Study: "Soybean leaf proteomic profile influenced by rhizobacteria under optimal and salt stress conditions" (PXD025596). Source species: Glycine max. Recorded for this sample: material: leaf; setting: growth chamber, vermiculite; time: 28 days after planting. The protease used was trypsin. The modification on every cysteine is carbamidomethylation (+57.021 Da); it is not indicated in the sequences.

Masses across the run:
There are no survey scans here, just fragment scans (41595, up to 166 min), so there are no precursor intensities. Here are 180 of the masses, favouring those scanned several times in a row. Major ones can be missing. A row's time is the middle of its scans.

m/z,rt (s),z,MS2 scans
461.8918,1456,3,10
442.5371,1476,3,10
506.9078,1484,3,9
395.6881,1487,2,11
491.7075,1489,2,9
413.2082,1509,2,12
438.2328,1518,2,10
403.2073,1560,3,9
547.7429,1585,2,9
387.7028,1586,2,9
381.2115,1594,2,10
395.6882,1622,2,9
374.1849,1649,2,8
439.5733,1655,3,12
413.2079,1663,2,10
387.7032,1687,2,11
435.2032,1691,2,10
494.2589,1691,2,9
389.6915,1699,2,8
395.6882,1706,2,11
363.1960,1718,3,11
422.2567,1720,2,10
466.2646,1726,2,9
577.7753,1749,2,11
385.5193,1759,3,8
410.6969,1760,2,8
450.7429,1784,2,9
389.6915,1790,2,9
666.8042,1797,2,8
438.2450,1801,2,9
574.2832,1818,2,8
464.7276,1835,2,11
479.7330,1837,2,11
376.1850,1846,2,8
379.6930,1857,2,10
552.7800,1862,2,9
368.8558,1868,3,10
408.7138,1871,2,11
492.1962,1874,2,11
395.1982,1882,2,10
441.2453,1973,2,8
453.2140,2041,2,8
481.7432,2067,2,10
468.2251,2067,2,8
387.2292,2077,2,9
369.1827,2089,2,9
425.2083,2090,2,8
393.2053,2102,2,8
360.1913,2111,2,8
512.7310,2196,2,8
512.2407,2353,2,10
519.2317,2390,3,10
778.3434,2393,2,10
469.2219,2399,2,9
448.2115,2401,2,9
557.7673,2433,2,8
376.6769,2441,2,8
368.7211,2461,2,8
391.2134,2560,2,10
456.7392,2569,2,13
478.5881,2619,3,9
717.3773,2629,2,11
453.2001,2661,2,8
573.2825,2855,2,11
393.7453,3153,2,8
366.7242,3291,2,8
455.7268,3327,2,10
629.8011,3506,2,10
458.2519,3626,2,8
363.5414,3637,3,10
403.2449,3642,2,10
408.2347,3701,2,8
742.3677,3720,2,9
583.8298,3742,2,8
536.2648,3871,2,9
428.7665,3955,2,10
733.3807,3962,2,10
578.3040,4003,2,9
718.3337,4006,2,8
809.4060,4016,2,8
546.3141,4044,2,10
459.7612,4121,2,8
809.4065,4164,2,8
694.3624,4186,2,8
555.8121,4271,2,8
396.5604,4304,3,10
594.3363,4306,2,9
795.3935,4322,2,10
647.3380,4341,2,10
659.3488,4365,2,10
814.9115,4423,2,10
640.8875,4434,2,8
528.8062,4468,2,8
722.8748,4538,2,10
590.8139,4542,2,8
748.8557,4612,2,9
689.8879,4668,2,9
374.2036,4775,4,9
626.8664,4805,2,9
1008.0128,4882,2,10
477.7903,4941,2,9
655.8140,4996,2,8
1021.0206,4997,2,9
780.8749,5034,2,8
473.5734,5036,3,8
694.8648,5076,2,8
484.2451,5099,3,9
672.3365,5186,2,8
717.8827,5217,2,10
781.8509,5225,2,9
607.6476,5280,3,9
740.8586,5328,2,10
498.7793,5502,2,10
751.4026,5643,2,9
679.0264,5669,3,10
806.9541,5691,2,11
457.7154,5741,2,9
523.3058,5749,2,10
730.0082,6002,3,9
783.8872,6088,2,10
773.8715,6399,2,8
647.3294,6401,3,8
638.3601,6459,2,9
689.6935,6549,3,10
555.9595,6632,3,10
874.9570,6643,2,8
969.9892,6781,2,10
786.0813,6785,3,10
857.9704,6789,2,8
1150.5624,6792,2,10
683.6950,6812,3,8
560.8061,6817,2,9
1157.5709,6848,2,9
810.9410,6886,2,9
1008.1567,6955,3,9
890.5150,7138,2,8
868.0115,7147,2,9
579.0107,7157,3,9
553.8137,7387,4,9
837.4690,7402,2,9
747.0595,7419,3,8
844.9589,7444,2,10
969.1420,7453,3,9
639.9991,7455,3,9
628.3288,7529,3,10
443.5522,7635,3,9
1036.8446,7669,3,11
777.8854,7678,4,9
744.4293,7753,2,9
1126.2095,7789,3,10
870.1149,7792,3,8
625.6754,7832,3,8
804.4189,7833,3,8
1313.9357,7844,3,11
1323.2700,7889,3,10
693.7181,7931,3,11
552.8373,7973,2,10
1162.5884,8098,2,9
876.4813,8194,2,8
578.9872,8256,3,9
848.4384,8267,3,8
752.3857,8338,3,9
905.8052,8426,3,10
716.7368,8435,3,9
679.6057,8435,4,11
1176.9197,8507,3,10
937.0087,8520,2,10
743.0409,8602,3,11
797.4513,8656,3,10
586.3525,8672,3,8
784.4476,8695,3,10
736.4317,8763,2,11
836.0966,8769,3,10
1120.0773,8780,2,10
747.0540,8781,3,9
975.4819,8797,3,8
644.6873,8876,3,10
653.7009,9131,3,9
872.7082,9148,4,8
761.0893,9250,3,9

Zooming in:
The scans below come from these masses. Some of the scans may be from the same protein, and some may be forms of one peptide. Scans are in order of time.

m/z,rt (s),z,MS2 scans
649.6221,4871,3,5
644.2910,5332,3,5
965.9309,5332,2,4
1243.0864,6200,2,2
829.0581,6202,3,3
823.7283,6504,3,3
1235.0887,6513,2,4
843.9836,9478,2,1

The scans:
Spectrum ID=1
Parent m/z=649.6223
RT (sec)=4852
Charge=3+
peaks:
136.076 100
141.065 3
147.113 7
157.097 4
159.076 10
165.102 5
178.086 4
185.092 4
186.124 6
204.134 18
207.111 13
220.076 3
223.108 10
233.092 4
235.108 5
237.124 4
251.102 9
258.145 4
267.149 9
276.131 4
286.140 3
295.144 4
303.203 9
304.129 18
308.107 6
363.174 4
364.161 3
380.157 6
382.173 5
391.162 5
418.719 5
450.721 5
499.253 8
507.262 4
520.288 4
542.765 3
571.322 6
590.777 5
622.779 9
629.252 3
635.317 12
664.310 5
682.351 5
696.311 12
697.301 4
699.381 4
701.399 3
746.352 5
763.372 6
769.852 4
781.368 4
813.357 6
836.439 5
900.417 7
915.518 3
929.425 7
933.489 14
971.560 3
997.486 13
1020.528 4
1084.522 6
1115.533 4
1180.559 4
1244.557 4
Top hit: GTYSFFCSPHQGAGM[Oxidation]VGK
Assignment confidence: 0.99
Other contenders: none close
From: Plastocyanin (LOC100306554, I1JSY7)
Labelled peaks: {"147.113": "y1 +K", "204.134": "y2 +G", "303.203": "y3 +V", "507.262": "y5 +GM[Oxidation]", "635.317": "y7 +GA", "763.372": "y8 +Q", "450.721": "y9++ +H", "997.486": "y10 +P", "499.253": "y10++", "1084.522": "y11 +S", "542.765": "y11++", "1244.557": "y12 +C", "622.779": "y12++", "696.311": "y13++ +F", "769.852": "y14++ +F", "813.357": "y15++ +S", "159.076": "b2 +GT", "186.124": "y2-H2O", "571.322": "y7-CH4SO", "699.381": "y8-CH4SO", "746.352": "y8-NH3", "836.439": "y9-CH4SO", "418.719": "y9-CH4SO++", "933.489": "y10-CH4SO", "1020.528": "y11-CH4SO", "1180.559": "y12-CH4SO", "590.777": "y12-CH4SO++", "664.310": "y13-CH4SO++", "781.368": "y15-CH4SO++", "141.065": "b2-H2O", "304.129": "b3-H2O", "391.162": "b4-H2O", "157.097": "VG internal", "185.092": "SP internal", "207.111": "SF-CO internal", "223.108": "YS-CO internal", "233.092": "YS-H2O internal", "235.108": "SF internal", "251.102": "YS internal", "267.149": "FF-CO internal", "295.144": "FF internal", "308.107": "FC internal", "136.076": "imm. Y"}

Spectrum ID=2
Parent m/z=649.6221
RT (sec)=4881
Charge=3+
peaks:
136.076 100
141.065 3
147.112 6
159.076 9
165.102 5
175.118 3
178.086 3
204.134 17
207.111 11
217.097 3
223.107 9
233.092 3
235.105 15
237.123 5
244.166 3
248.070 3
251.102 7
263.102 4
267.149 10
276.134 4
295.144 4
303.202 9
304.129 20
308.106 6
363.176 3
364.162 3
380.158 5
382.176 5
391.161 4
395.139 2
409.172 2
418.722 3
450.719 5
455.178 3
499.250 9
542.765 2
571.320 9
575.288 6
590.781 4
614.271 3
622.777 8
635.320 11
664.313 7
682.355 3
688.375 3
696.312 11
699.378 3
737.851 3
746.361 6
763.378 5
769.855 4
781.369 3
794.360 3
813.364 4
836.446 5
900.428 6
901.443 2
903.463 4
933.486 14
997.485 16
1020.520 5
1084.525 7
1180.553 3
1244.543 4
Same precursor as scan 1 and at about the same time. Shared peaks include scan 1's y10++, y11, y11++, y12, y12++, y13++, y14++ and y15++.
Top hit: GTYSFFCSPHQGAGM[Oxidation]VGK
Assignment confidence: 0.99
Other contenders: none close
From: Plastocyanin (LOC100306554, I1JSY7)
Labelled peaks: {"147.112": "y1 +K", "204.134": "y2 +G", "303.202": "y3 +V", "635.320": "y7", "763.378": "y8 +Q", "900.428": "y9 +H", "450.719": "y9++", "997.485": "y10 +P", "499.250": "y10++", "1084.525": "y11 +S", "542.765": "y11++", "1244.543": "y12 +C", "622.777": "y12++", "696.312": "y13++ +F", "769.855": "y14++ +F", "813.364": "y15++ +S", "159.076": "b2 +GT", "409.172": "b4 +YS", "571.320": "y7-CH4SO", "699.378": "y8-CH4SO", "746.361": "y8-NH3", "418.722": "y9-CH4SO++", "933.486": "y10-CH4SO", "1020.520": "y11-CH4SO", "1180.553": "y12-CH4SO", "590.781": "y12-CH4SO++", "614.271": "y12-NH3++", "664.313": "y13-CH4SO++", "737.851": "y14-CH4SO++", "781.369": "y15-CH4SO++", "141.065": "b2-H2O", "304.129": "b3-H2O", "391.161": "b4-H2O", "223.107": "YS-CO internal", "233.092": "YS-H2O internal", "248.070": "CS internal", "251.102": "YS internal", "267.149": "FF-CO internal", "295.144": "FF internal", "308.106": "FC internal", "363.176": "PHQ internal", "382.176": "SFF internal", "395.139": "FCS internal", "455.178": "FFC internal", "136.076": "imm. Y"}

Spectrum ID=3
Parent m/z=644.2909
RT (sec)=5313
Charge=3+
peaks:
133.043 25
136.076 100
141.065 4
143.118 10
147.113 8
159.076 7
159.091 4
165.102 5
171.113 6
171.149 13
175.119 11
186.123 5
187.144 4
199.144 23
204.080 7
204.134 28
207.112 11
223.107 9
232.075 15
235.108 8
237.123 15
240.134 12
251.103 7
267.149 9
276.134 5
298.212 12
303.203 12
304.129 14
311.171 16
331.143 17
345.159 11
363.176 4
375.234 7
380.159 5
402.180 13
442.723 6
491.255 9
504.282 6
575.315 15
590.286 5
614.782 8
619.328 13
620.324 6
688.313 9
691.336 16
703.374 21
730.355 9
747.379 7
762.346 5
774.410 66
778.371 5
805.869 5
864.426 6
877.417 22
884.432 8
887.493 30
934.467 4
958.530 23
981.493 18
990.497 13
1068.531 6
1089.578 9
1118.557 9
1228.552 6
Relative to scan 2, the neutral mass is about 15.99 Da lighter. Recurring here: that scan's b2, y1, y2 and y3. Moved by the same mass, divided by the ion's charge: scan 2's y7 to 619.328, y8 to 747.379, y9 to 884.432, y9++ to 442.723, y10 to 981.493.
Top hit: GTYSFFCSPHQGAGMVGK
Assignment confidence: 0.99
Other contenders: none close
From: Plastocyanin (LOC100306554, I1JSY7)
Labelled peaks: {"147.113": "y1 +K", "204.134": "y2 +G", "303.203": "y3 +V", "619.328": "y7", "747.379": "y8 +Q", "884.432": "y9 +H", "442.723": "y9++", "981.493": "y10 +P", "1068.531": "y11 +S", "1228.552": "y12 +C", "614.782": "y12++", "688.313": "y13++ +F", "159.076": "b2 +GT", "186.123": "y2-H2O", "730.355": "y8-NH3", "141.065": "b2-H2O", "304.129": "b3-H2O", "345.159": "GMVG internal", "363.176": "PHQ internal", "133.043": "imm. C(cam)", "136.076": "imm. Y"}
Probably mixed in: GLCAIAQAESLR [z=2] - b2 171.113, y1 175.119, b3 331.143, y3 375.234, b4 402.180, y5 575.315, y6 703.374, y7 774.410, y8 887.493, y9 958.530, y10 1118.557

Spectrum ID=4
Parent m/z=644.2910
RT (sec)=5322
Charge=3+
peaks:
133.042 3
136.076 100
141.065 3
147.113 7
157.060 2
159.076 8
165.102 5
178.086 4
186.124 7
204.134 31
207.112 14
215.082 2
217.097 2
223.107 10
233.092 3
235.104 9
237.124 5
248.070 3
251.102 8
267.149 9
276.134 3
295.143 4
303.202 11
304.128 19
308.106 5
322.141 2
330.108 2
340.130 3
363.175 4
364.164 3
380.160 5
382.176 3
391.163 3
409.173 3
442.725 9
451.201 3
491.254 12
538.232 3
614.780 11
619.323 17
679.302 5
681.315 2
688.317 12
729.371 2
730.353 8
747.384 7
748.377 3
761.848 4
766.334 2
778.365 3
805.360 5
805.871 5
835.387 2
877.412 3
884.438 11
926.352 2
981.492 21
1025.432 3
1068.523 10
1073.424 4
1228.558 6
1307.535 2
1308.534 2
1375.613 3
Same precursor as scan 3 and at about the same time. The peaks in common include scan 3's y8, y9, y9++, y10, y11, y12, y12++ and y13++.
Top hit: GTYSFFCSPHQGAGMVGK
Assignment confidence: 0.99
Other contenders: none close
From: Plastocyanin (LOC100306554, I1JSY7)
Labelled peaks: {"147.113": "y1 +K", "204.134": "y2 +G", "303.202": "y3 +V", "619.323": "y7", "747.384": "y8 +Q", "884.438": "y9 +H", "442.725": "y9++", "981.492": "y10 +P", "491.254": "y10++", "1068.523": "y11 +S", "1228.558": "y12 +C", "614.780": "y12++", "1375.613": "y13 +F", "688.317": "y13++", "761.848": "y14++ +F", "805.360": "y15++ +S", "159.076": "b2 +GT", "322.141": "b3 +Y", "409.173": "b4 +S", "186.124": "y2-H2O", "730.353": "y8-NH3", "679.302": "y13-H2O++", "141.065": "b2-H2O", "304.128": "b3-H2O", "391.163": "b4-H2O", "538.232": "b5-H2O", "223.107": "YS-CO internal", "233.092": "YS-H2O internal", "248.070": "CS internal", "251.102": "YS internal", "267.149": "FF-CO internal", "295.143": "FF internal", "308.106": "FC internal", "363.175": "PHQ internal", "364.164": "SFF-H2O internal", "382.176": "SFF internal", "133.042": "imm. C(cam)", "136.076": "imm. Y"}

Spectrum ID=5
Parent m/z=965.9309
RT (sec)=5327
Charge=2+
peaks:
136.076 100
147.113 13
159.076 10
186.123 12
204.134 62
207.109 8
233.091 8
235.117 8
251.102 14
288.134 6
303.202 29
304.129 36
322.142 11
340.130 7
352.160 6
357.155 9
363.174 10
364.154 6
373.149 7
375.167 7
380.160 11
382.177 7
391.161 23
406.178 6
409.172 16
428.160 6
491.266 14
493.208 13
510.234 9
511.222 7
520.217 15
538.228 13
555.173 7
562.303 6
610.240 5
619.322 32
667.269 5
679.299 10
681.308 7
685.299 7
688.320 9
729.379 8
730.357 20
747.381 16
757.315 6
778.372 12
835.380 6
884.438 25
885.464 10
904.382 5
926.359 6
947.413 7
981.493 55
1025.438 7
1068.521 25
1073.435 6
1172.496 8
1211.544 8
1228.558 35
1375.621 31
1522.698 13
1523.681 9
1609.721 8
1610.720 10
The same neutral mass as scan 3, in a different charge state and at about the same time. Shared peaks include that scan's y3, y7, y8, y9, y10, y11, y12 and y13++.
Top hit: GTYSFFCSPHQGAGMVGK
Assignment confidence: 0.99
Other contenders: none close
From: Plastocyanin (LOC100306554, I1JSY7)
Labelled peaks: {"147.113": "y1 +K", "204.134": "y2 +G", "303.202": "y3 +V", "491.266": "y5 +GM", "562.303": "y6 +A", "619.322": "y7 +G", "747.381": "y8 +Q", "884.438": "y9 +H", "981.493": "y10 +P", "1068.521": "y11 +S", "1228.558": "y12 +C", "1375.621": "y13 +F", "688.320": "y13++", "1522.698": "y14 +F", "1609.721": "y15 +S", "159.076": "b2 +GT", "322.142": "b3 +Y", "409.172": "b4 +S", "186.123": "y2-H2O", "730.357": "y8-NH3", "1211.544": "y12-NH3", "304.129": "b3-H2O", "391.161": "b4-H2O", "538.228": "b5-H2O", "685.299": "b6-H2O", "233.091": "YS-H2O internal", "235.117": "PH internal", "251.102": "YS internal", "363.174": "PHQ internal", "382.177": "SFF internal", "136.076": "imm. Y", "1610.720": "y15 M+1"}

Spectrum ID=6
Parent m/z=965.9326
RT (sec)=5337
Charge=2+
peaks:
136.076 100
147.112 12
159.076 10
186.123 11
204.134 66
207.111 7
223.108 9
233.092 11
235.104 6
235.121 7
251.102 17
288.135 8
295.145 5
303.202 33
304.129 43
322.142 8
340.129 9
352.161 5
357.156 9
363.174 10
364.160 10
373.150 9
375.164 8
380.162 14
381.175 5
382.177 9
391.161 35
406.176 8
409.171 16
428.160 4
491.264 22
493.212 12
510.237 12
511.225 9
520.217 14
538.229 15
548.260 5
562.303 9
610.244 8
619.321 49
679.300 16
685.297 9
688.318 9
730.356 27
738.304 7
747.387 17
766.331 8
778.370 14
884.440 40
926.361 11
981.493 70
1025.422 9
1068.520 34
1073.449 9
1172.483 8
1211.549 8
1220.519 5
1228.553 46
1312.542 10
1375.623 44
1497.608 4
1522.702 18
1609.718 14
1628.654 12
Same neutral mass as scan 3, at another charge and at about the same time. The peaks in common include that scan's y3, y7, y8, y9, y10, y11, y12 and y13++.
Top hit: GTYSFFCSPHQGAGMVGK
Assignment confidence: 0.99
Other contenders: none close
From: Plastocyanin (LOC100306554, I1JSY7)
Labelled peaks: {"147.112": "y1 +K", "204.134": "y2 +G", "303.202": "y3 +V", "491.264": "y5 +GM", "562.303": "y6 +A", "619.321": "y7 +G", "747.387": "y8 +Q", "884.440": "y9 +H", "981.493": "y10 +P", "1068.520": "y11 +S", "1228.553": "y12 +C", "1375.623": "y13 +F", "688.318": "y13++", "1522.702": "y14 +F", "1609.718": "y15 +S", "159.076": "b2 +GT", "322.142": "b3 +Y", "409.171": "b4 +S", "1312.542": "b11", "685.297": "b12++ +G", "1497.608": "b14 +AG", "1628.654": "b15 +M", "186.123": "y2-H2O", "730.356": "y8-NH3", "1211.549": "y12-NH3", "679.300": "y13-H2O++", "304.129": "b3-H2O", "391.161": "b4-H2O", "538.229": "b5-H2O", "381.175": "a4", "223.108": "YS-CO internal", "233.092": "YS-H2O internal", "235.121": "PH internal", "251.102": "YS internal", "288.135": "GMV internal", "295.145": "FF internal", "363.174": "PHQ internal", "382.177": "SFF internal", "548.260": "PHQGAG internal", "136.076": "imm. Y"}

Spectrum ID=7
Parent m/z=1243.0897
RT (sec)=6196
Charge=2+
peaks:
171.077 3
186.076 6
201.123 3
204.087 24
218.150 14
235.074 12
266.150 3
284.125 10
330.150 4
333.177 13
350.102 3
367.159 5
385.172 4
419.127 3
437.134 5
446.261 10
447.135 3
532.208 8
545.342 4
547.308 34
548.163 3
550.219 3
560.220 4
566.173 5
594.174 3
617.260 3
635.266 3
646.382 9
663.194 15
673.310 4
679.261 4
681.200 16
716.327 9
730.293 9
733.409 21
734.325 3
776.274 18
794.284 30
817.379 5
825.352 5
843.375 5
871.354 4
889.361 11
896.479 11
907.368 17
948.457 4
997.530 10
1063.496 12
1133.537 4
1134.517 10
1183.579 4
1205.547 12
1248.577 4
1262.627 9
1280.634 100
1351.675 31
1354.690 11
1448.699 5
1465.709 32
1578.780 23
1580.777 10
Top hit: ISM[Oxidation]SDEDLLNAPGETYSVTLDAK
Assignment confidence: 0.99
Other contenders: none close
From: Plastocyanin (LOC100306554, I1JSY7)
Labelled peaks: {"218.150": "y2 +AK", "333.177": "y3 +D", "446.261": "y4 +L", "547.308": "y5 +T", "646.382": "y6 +V", "733.409": "y7 +S", "896.479": "y8 +Y", "997.530": "y9 +T", "1183.579": "y11 +GE", "1280.634": "y12 +P", "1351.675": "y13 +A", "1465.709": "y14 +N", "1578.780": "y15 +L", "201.123": "b2 +IS", "550.219": "b5 +M[Oxidation]SD", "679.261": "b6 +E", "794.284": "b7 +D", "907.368": "b8 +L", "1134.517": "b10 +LN", "1205.547": "b11 +A", "1262.627": "y12-H2O", "1448.699": "y14-NH3", "330.150": "b3-H2O", "532.208": "b5-H2O", "730.293": "b7-CH4SO", "776.274": "b7-H2O", "843.375": "b8-CH4SO", "889.361": "b8-H2O", "235.074": "SM[Oxidation] internal", "284.125": "PGE internal", "350.102": "M[Oxidation]SD internal", "385.172": "PGET internal", "437.134": "SM[Oxidation]SD internal", "447.135": "SDED internal", "635.266": "PGETYS internal"}

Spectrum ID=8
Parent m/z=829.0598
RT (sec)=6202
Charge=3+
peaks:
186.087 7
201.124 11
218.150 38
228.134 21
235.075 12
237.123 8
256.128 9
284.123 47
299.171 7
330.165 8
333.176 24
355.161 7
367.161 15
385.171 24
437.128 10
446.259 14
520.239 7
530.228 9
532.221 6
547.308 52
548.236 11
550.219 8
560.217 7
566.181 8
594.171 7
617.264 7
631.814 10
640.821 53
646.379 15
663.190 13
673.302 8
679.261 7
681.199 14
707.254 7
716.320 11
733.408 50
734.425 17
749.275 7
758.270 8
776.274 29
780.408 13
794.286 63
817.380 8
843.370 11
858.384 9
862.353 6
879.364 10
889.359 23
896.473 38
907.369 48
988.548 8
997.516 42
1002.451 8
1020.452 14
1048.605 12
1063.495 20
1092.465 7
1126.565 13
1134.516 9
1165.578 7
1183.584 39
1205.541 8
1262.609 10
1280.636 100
The same neutral mass as scan 7, in a different charge state and at about the same time. Recurring here: scan 7's y4, y5, y6, y7, y8, y9, y11 and y12.
Top hit: ISM[Oxidation]SDEDLLNAPGETYSVTLDAK
Assignment confidence: 0.99
Other contenders: none close
From: Plastocyanin (LOC100306554, I1JSY7)
Labelled peaks: {"218.150": "y2 +AK", "333.176": "y3 +D", "446.259": "y4 +L", "547.308": "y5 +T", "646.379": "y6 +V", "733.408": "y7 +S", "896.473": "y8 +Y", "997.516": "y9 +T", "1126.565": "y10 +E", "1183.584": "y11 +G", "1280.636": "y12 +P", "640.821": "y12++", "201.124": "b2 +IS", "550.219": "b5 +M[Oxidation]SD", "679.261": "b6 +E", "794.286": "b7 +D", "907.369": "b8 +L", "1020.452": "b9 +L", "1205.541": "b11 +NA", "1165.578": "y11-H2O", "631.814": "y12-H2O++", "776.274": "b7-H2O", "843.370": "b8-CH4SO", "889.359": "b8-H2O", "1002.451": "b9-H2O", "186.087": "NA internal", "228.134": "LN internal", "235.075": "SM[Oxidation] internal", "284.123": "PGE internal", "299.171": "LNA internal", "330.165": "TLD internal", "355.161": "APGE internal", "385.171": "PGET internal", "548.236": "PGETY internal"}

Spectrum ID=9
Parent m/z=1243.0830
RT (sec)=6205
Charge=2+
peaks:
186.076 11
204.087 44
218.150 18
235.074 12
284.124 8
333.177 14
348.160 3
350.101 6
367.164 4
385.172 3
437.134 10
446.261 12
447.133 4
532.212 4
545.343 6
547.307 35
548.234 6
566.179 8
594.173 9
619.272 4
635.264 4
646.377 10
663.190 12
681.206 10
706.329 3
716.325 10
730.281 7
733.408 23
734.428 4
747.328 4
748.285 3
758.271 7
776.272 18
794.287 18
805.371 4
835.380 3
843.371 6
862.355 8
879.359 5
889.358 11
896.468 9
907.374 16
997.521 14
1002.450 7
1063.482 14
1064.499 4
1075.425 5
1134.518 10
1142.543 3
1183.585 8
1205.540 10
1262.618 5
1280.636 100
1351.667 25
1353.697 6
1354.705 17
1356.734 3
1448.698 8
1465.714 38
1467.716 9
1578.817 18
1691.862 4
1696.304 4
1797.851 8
Same neutral mass as scan 8, at another charge and at about the same time. The peaks in common include that scan's y4, y5, y6, y7, y8, y9, y11 and y12.
Top hit: ISM[Oxidation]SDEDLLNAPGETYSVTLDAK
Assignment confidence: 0.99
Other contenders: none close
From: Plastocyanin (LOC100306554, I1JSY7)
Labelled peaks: {"218.150": "y2 +AK", "333.177": "y3 +D", "446.261": "y4 +L", "547.307": "y5 +T", "646.377": "y6 +V", "733.408": "y7 +S", "896.468": "y8 +Y", "997.521": "y9 +T", "1183.585": "y11 +GE", "1280.636": "y12 +P", "1351.667": "y13 +A", "1465.714": "y14 +N", "1578.817": "y15 +L", "1691.862": "y16 +L", "348.160": "b3 +ISM[Oxidation]", "794.287": "b7", "907.374": "b8 +L", "1205.540": "b11 +LNA", "1262.618": "y12-H2O", "1448.698": "y14-NH3", "532.212": "b5-H2O", "776.272": "b7-H2O", "843.371": "b8-CH4SO", "889.358": "b8-H2O", "1002.450": "b9-H2O", "235.074": "SM[Oxidation] internal", "284.124": "PGE internal", "350.101": "M[Oxidation]SD internal", "385.172": "PGET internal", "437.134": "SM[Oxidation]SD internal", "447.133": "SDED internal", "548.234": "PGETY internal", "635.264": "PGETYS internal"}

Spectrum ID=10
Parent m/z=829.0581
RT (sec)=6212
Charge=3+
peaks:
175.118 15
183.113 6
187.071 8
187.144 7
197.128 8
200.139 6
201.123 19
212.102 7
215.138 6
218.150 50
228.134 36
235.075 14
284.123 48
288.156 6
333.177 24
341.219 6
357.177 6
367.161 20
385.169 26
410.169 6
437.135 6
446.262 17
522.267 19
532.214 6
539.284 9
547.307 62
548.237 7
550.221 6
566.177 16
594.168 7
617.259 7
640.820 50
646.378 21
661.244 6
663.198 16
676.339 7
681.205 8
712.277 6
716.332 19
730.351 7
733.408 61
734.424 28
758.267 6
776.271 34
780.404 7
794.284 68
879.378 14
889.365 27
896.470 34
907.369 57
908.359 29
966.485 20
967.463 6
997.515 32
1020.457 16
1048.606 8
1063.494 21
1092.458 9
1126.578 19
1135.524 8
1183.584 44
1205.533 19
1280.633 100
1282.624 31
The same neutral mass as scan 9, in a different charge state and at about the same time. Recurring here: scan 9's y4, y5, y6, y7, y8, y9, y11 and y12.
Top hit: ISM[Oxidation]SDEDLLNAPGETYSVTLDAK
Assignment confidence: 0.99
Other contenders: none close
From: Plastocyanin (LOC100306554, I1JSY7)
Labelled peaks: {"218.150": "y2 +AK", "333.177": "y3 +D", "446.262": "y4 +L", "547.307": "y5 +T", "646.378": "y6 +V", "733.408": "y7 +S", "896.470": "y8 +Y", "997.515": "y9 +T", "1183.584": "y11 +GE", "1280.633": "y12 +P", "640.820": "y12++", "676.339": "y13++ +A", "201.123": "b2 +IS", "550.221": "b5 +M[Oxidation]SD", "794.284": "b7 +ED", "907.369": "b8 +L", "1020.457": "b9 +L", "1205.533": "b11 +NA", "200.139": "y2-H2O", "183.113": "b2-H2O", "661.244": "b6-H2O", "776.271": "b7-H2O", "889.365": "b8-H2O", "879.378": "a8", "187.071": "GE internal", "187.144": "TL-CO internal", "197.128": "TL-H2O internal", "215.138": "TL internal", "228.134": "LN internal", "235.075": "SM[Oxidation] internal", "284.123": "PGE internal", "288.156": "SVT internal", "341.219": "LLN internal", "385.169": "PGET internal", "437.135": "SM[Oxidation]SD internal", "548.237": "PGETY internal"}

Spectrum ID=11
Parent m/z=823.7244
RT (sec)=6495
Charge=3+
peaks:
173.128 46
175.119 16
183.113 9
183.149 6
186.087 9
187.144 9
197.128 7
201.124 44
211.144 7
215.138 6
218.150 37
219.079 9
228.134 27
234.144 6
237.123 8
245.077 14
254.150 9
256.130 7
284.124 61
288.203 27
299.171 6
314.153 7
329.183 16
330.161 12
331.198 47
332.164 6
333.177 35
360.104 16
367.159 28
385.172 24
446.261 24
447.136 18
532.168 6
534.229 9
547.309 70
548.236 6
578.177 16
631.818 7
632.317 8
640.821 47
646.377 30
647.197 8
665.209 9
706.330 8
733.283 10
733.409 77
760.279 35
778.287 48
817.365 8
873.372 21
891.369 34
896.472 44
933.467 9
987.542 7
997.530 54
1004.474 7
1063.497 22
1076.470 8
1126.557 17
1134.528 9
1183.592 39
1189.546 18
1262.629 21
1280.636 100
Compared with scan 9, the neutral mass is about 16.00 Da lighter. Recurring here: that scan's y3, y4, y5, y6, y7, y8, y11 and y12. Shifted by that mass: that scan's b3 to 332.164, b7 to 778.287, b8 to 891.369, b11 to 1189.546.
Top hit: ISMSDEDLLNAPGETYSVTLDAK
Assignment confidence: 0.99
Other contenders: none close
From: Plastocyanin (LOC100306554, I1JSY7)
Labelled peaks: {"218.150": "y2 +AK", "333.177": "y3 +D", "446.261": "y4 +L", "547.309": "y5 +T", "646.377": "y6 +V", "733.409": "y7 +S", "896.472": "y8 +Y", "1126.557": "y10 +ET", "1183.592": "y11 +G", "1280.636": "y12 +P", "640.821": "y12++", "201.124": "b2 +IS", "332.164": "b3 +M", "778.287": "b7", "891.369": "b8 +L", "1189.546": "b11 +LNA", "1262.629": "y12-H2O", "631.818": "y12-H2O++", "183.113": "b2-H2O", "314.153": "b3-H2O", "760.279": "b7-H2O", "873.372": "b8-H2O", "173.128": "a2", "186.087": "NA internal", "187.144": "TL-CO internal", "197.128": "TL-H2O internal", "215.138": "TL internal", "219.079": "SM internal", "228.134": "LN internal", "245.077": "DE internal", "284.124": "PGE internal", "299.171": "LNA internal", "360.104": "DED internal", "385.172": "PGET internal", "447.136": "SDED internal", "548.236": "PGETY internal", "632.317": "y12-H2O++ M+1"}

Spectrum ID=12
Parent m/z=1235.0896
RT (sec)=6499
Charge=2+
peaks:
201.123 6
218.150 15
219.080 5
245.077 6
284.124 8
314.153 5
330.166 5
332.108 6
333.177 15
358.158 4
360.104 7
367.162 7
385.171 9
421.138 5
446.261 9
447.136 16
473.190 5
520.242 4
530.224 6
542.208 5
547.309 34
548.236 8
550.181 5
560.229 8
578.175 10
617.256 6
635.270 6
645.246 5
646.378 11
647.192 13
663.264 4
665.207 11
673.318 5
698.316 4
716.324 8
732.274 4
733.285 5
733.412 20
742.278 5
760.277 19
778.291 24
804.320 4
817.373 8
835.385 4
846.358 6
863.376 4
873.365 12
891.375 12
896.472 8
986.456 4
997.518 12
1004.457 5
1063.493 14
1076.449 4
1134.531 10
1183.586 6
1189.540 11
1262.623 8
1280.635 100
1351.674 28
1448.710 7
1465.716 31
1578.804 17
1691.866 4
The same neutral mass as scan 11, at another charge and at about the same time. The peaks in common include scan 11's y3, y4, y5, y6, y7, y8, y11 and y12.
Top hit: ISMSDEDLLNAPGETYSVTLDAK
Assignment confidence: 0.98
Other contenders: none close
From: Plastocyanin (LOC100306554, I1JSY7)
Labelled peaks: {"218.150": "y2 +AK", "333.177": "y3 +D", "446.261": "y4 +L", "547.309": "y5 +T", "646.378": "y6 +V", "733.412": "y7 +S", "896.472": "y8 +Y", "997.518": "y9 +T", "1183.586": "y11 +GE", "1280.635": "y12 +P", "1351.674": "y13 +A", "1465.716": "y14 +N", "1578.804": "y15 +L", "201.123": "b2 +IS", "663.264": "b6", "778.291": "b7 +D", "891.375": "b8 +L", "1004.457": "b9 +L", "1189.540": "b11 +NA", "1262.623": "y12-H2O", "314.153": "b3-H2O", "760.277": "b7-H2O", "873.365": "b8-H2O", "986.456": "b9-H2O", "635.270": "a6", "863.376": "a8", "219.080": "SM internal", "245.077": "DE internal", "284.124": "PGE internal", "330.166": "TLD internal", "332.108": "SDE internal", "358.158": "EDL internal", "360.104": "DED internal", "385.171": "PGET internal", "421.138": "SMSD internal", "447.136": "SDED internal", "473.190": "DEDL internal", "548.236": "PGETY internal"}

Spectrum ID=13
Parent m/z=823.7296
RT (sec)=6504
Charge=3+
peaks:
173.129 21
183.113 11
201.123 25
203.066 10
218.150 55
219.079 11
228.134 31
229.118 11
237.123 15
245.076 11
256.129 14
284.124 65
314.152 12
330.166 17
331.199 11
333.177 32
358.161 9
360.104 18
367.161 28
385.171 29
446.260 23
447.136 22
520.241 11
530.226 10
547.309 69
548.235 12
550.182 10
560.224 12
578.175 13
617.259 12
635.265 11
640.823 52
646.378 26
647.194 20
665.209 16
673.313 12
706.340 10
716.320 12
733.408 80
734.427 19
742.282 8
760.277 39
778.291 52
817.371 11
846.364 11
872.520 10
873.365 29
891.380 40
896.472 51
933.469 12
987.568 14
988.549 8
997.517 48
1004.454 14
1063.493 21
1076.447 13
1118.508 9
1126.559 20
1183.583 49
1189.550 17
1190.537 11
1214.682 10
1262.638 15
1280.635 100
The same neutral mass as scan 12, in a different charge state and at about the same time. The peaks in common include scan 12's y4, y5, y6, y7, y8, y9, y11 and y12.
Top hit: ISMSDEDLLNAPGETYSVTLDAK
Assignment confidence: 0.98
Other contenders: none close
From: Plastocyanin (LOC100306554, I1JSY7)
Labelled peaks: {"218.150": "y2 +AK", "333.177": "y3 +D", "446.260": "y4 +L", "547.309": "y5 +T", "646.378": "y6 +V", "733.408": "y7 +S", "896.472": "y8 +Y", "997.517": "y9 +T", "1126.559": "y10 +E", "1183.583": "y11 +G", "1280.635": "y12 +P", "640.823": "y12++", "201.123": "b2 +IS", "778.291": "b7", "891.380": "b8 +L", "1004.454": "b9 +L", "1118.508": "b10 +N", "1189.550": "b11 +A", "183.113": "b2-H2O", "314.152": "b3-H2O", "760.277": "b7-H2O", "873.365": "b8-H2O", "173.129": "a2", "203.066": "SD internal", "219.079": "SM internal", "228.134": "LN internal", "229.118": "DL internal", "245.076": "DE internal", "284.124": "PGE internal", "330.166": "TLD internal", "358.161": "EDL internal", "360.104": "DED internal", "385.171": "PGET internal", "447.136": "SDED internal", "548.235": "PGETY internal", "635.265": "PGETYS internal"}

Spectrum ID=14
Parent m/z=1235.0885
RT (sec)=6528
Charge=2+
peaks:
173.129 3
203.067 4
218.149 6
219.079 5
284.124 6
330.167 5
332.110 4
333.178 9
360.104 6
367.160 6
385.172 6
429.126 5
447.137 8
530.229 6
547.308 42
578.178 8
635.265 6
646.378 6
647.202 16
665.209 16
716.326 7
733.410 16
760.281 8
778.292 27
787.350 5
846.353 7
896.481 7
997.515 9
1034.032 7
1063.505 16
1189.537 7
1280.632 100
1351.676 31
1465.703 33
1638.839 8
The same precursor as scan 12 and at about the same time. Shared peaks include that scan's y5, y6, y7, y8, y9, y12, y13 and y14.
Top hit: ISMSDEDLLNAPGETYSVTLDAK
Assignment confidence: 0.99
Other contenders: none close
From: Plastocyanin (LOC100306554, I1JSY7)
Labelled peaks: {"218.149": "y2 +AK", "333.178": "y3 +D", "547.308": "y5 +TL", "646.378": "y6 +V", "733.410": "y7 +S", "896.481": "y8 +Y", "997.515": "y9 +T", "1280.632": "y12 +PGE", "1351.676": "y13 +A", "1465.703": "y14 +N", "778.292": "b7", "1189.537": "b11", "760.281": "b7-H2O", "173.129": "a2", "203.067": "SD internal", "219.079": "SM internal", "284.124": "PGE internal", "330.167": "TLD internal", "332.110": "SDE internal", "360.104": "DED internal", "385.172": "PGET internal", "447.137": "SDED internal", "635.265": "PGETYS internal"}

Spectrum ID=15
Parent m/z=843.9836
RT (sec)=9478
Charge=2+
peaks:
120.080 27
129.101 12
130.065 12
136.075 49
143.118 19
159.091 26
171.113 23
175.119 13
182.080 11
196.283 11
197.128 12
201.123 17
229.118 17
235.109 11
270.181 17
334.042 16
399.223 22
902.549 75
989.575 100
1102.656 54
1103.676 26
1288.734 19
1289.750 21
Top hit: AVVEWLSPLFSILGR
Assignment confidence: 0.99
Other contenders: none close
From: 6-phosphogluconate dehydrogenase NADP-binding domain-containing protein (LOC100816810, I1K4B0)
Labelled peaks: {"175.119": "y1 +R", "902.549": "y8", "989.575": "y9 +S", "1102.656": "y10 +L", "1288.734": "y11 +W", "171.113": "b2 +AV", "270.181": "b3 +V", "399.223": "b4 +E", "143.118": "a2", "201.123": "LS internal", "229.118": "VE internal", "235.109": "FS internal", "120.080": "imm. F", "159.091": "imm. W"}

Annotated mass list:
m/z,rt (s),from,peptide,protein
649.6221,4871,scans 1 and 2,GTYSFFCSPHQGAGM[Oxidation]VGK,Plastocyanin (I1JSY7)
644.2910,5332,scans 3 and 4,GTYSFFCSPHQGAGMVGK,Plastocyanin (I1JSY7)
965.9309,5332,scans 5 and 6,GTYSFFCSPHQGAGMVGK,Plastocyanin (I1JSY7)
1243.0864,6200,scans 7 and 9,ISM[Oxidation]SDEDLLNAPGETYSVTLDAK,Plastocyanin (I1JSY7)
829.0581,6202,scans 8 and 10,ISM[Oxidation]SDEDLLNAPGETYSVTLDAK,Plastocyanin (I1JSY7)
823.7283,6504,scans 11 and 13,ISMSDEDLLNAPGETYSVTLDAK,Plastocyanin (I1JSY7)
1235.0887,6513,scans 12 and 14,ISMSDEDLLNAPGETYSVTLDAK,Plastocyanin (I1JSY7)
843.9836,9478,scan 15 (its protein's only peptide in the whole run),AVVEWLSPLFSILGR,6-phosphogluconate dehydrogenase NADP-binding domain-containing protein (I1K4B0) (rests on one peptide)

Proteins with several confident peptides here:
- Scans 1, 2, 3, 4, 5, 6, 7, 8, 9, 10, 11, 12, 13 and 14: 2 peptides of Plastocyanin (LOC100306554, I1JSY7). These scans cover residues 121-161 of its 165 residues.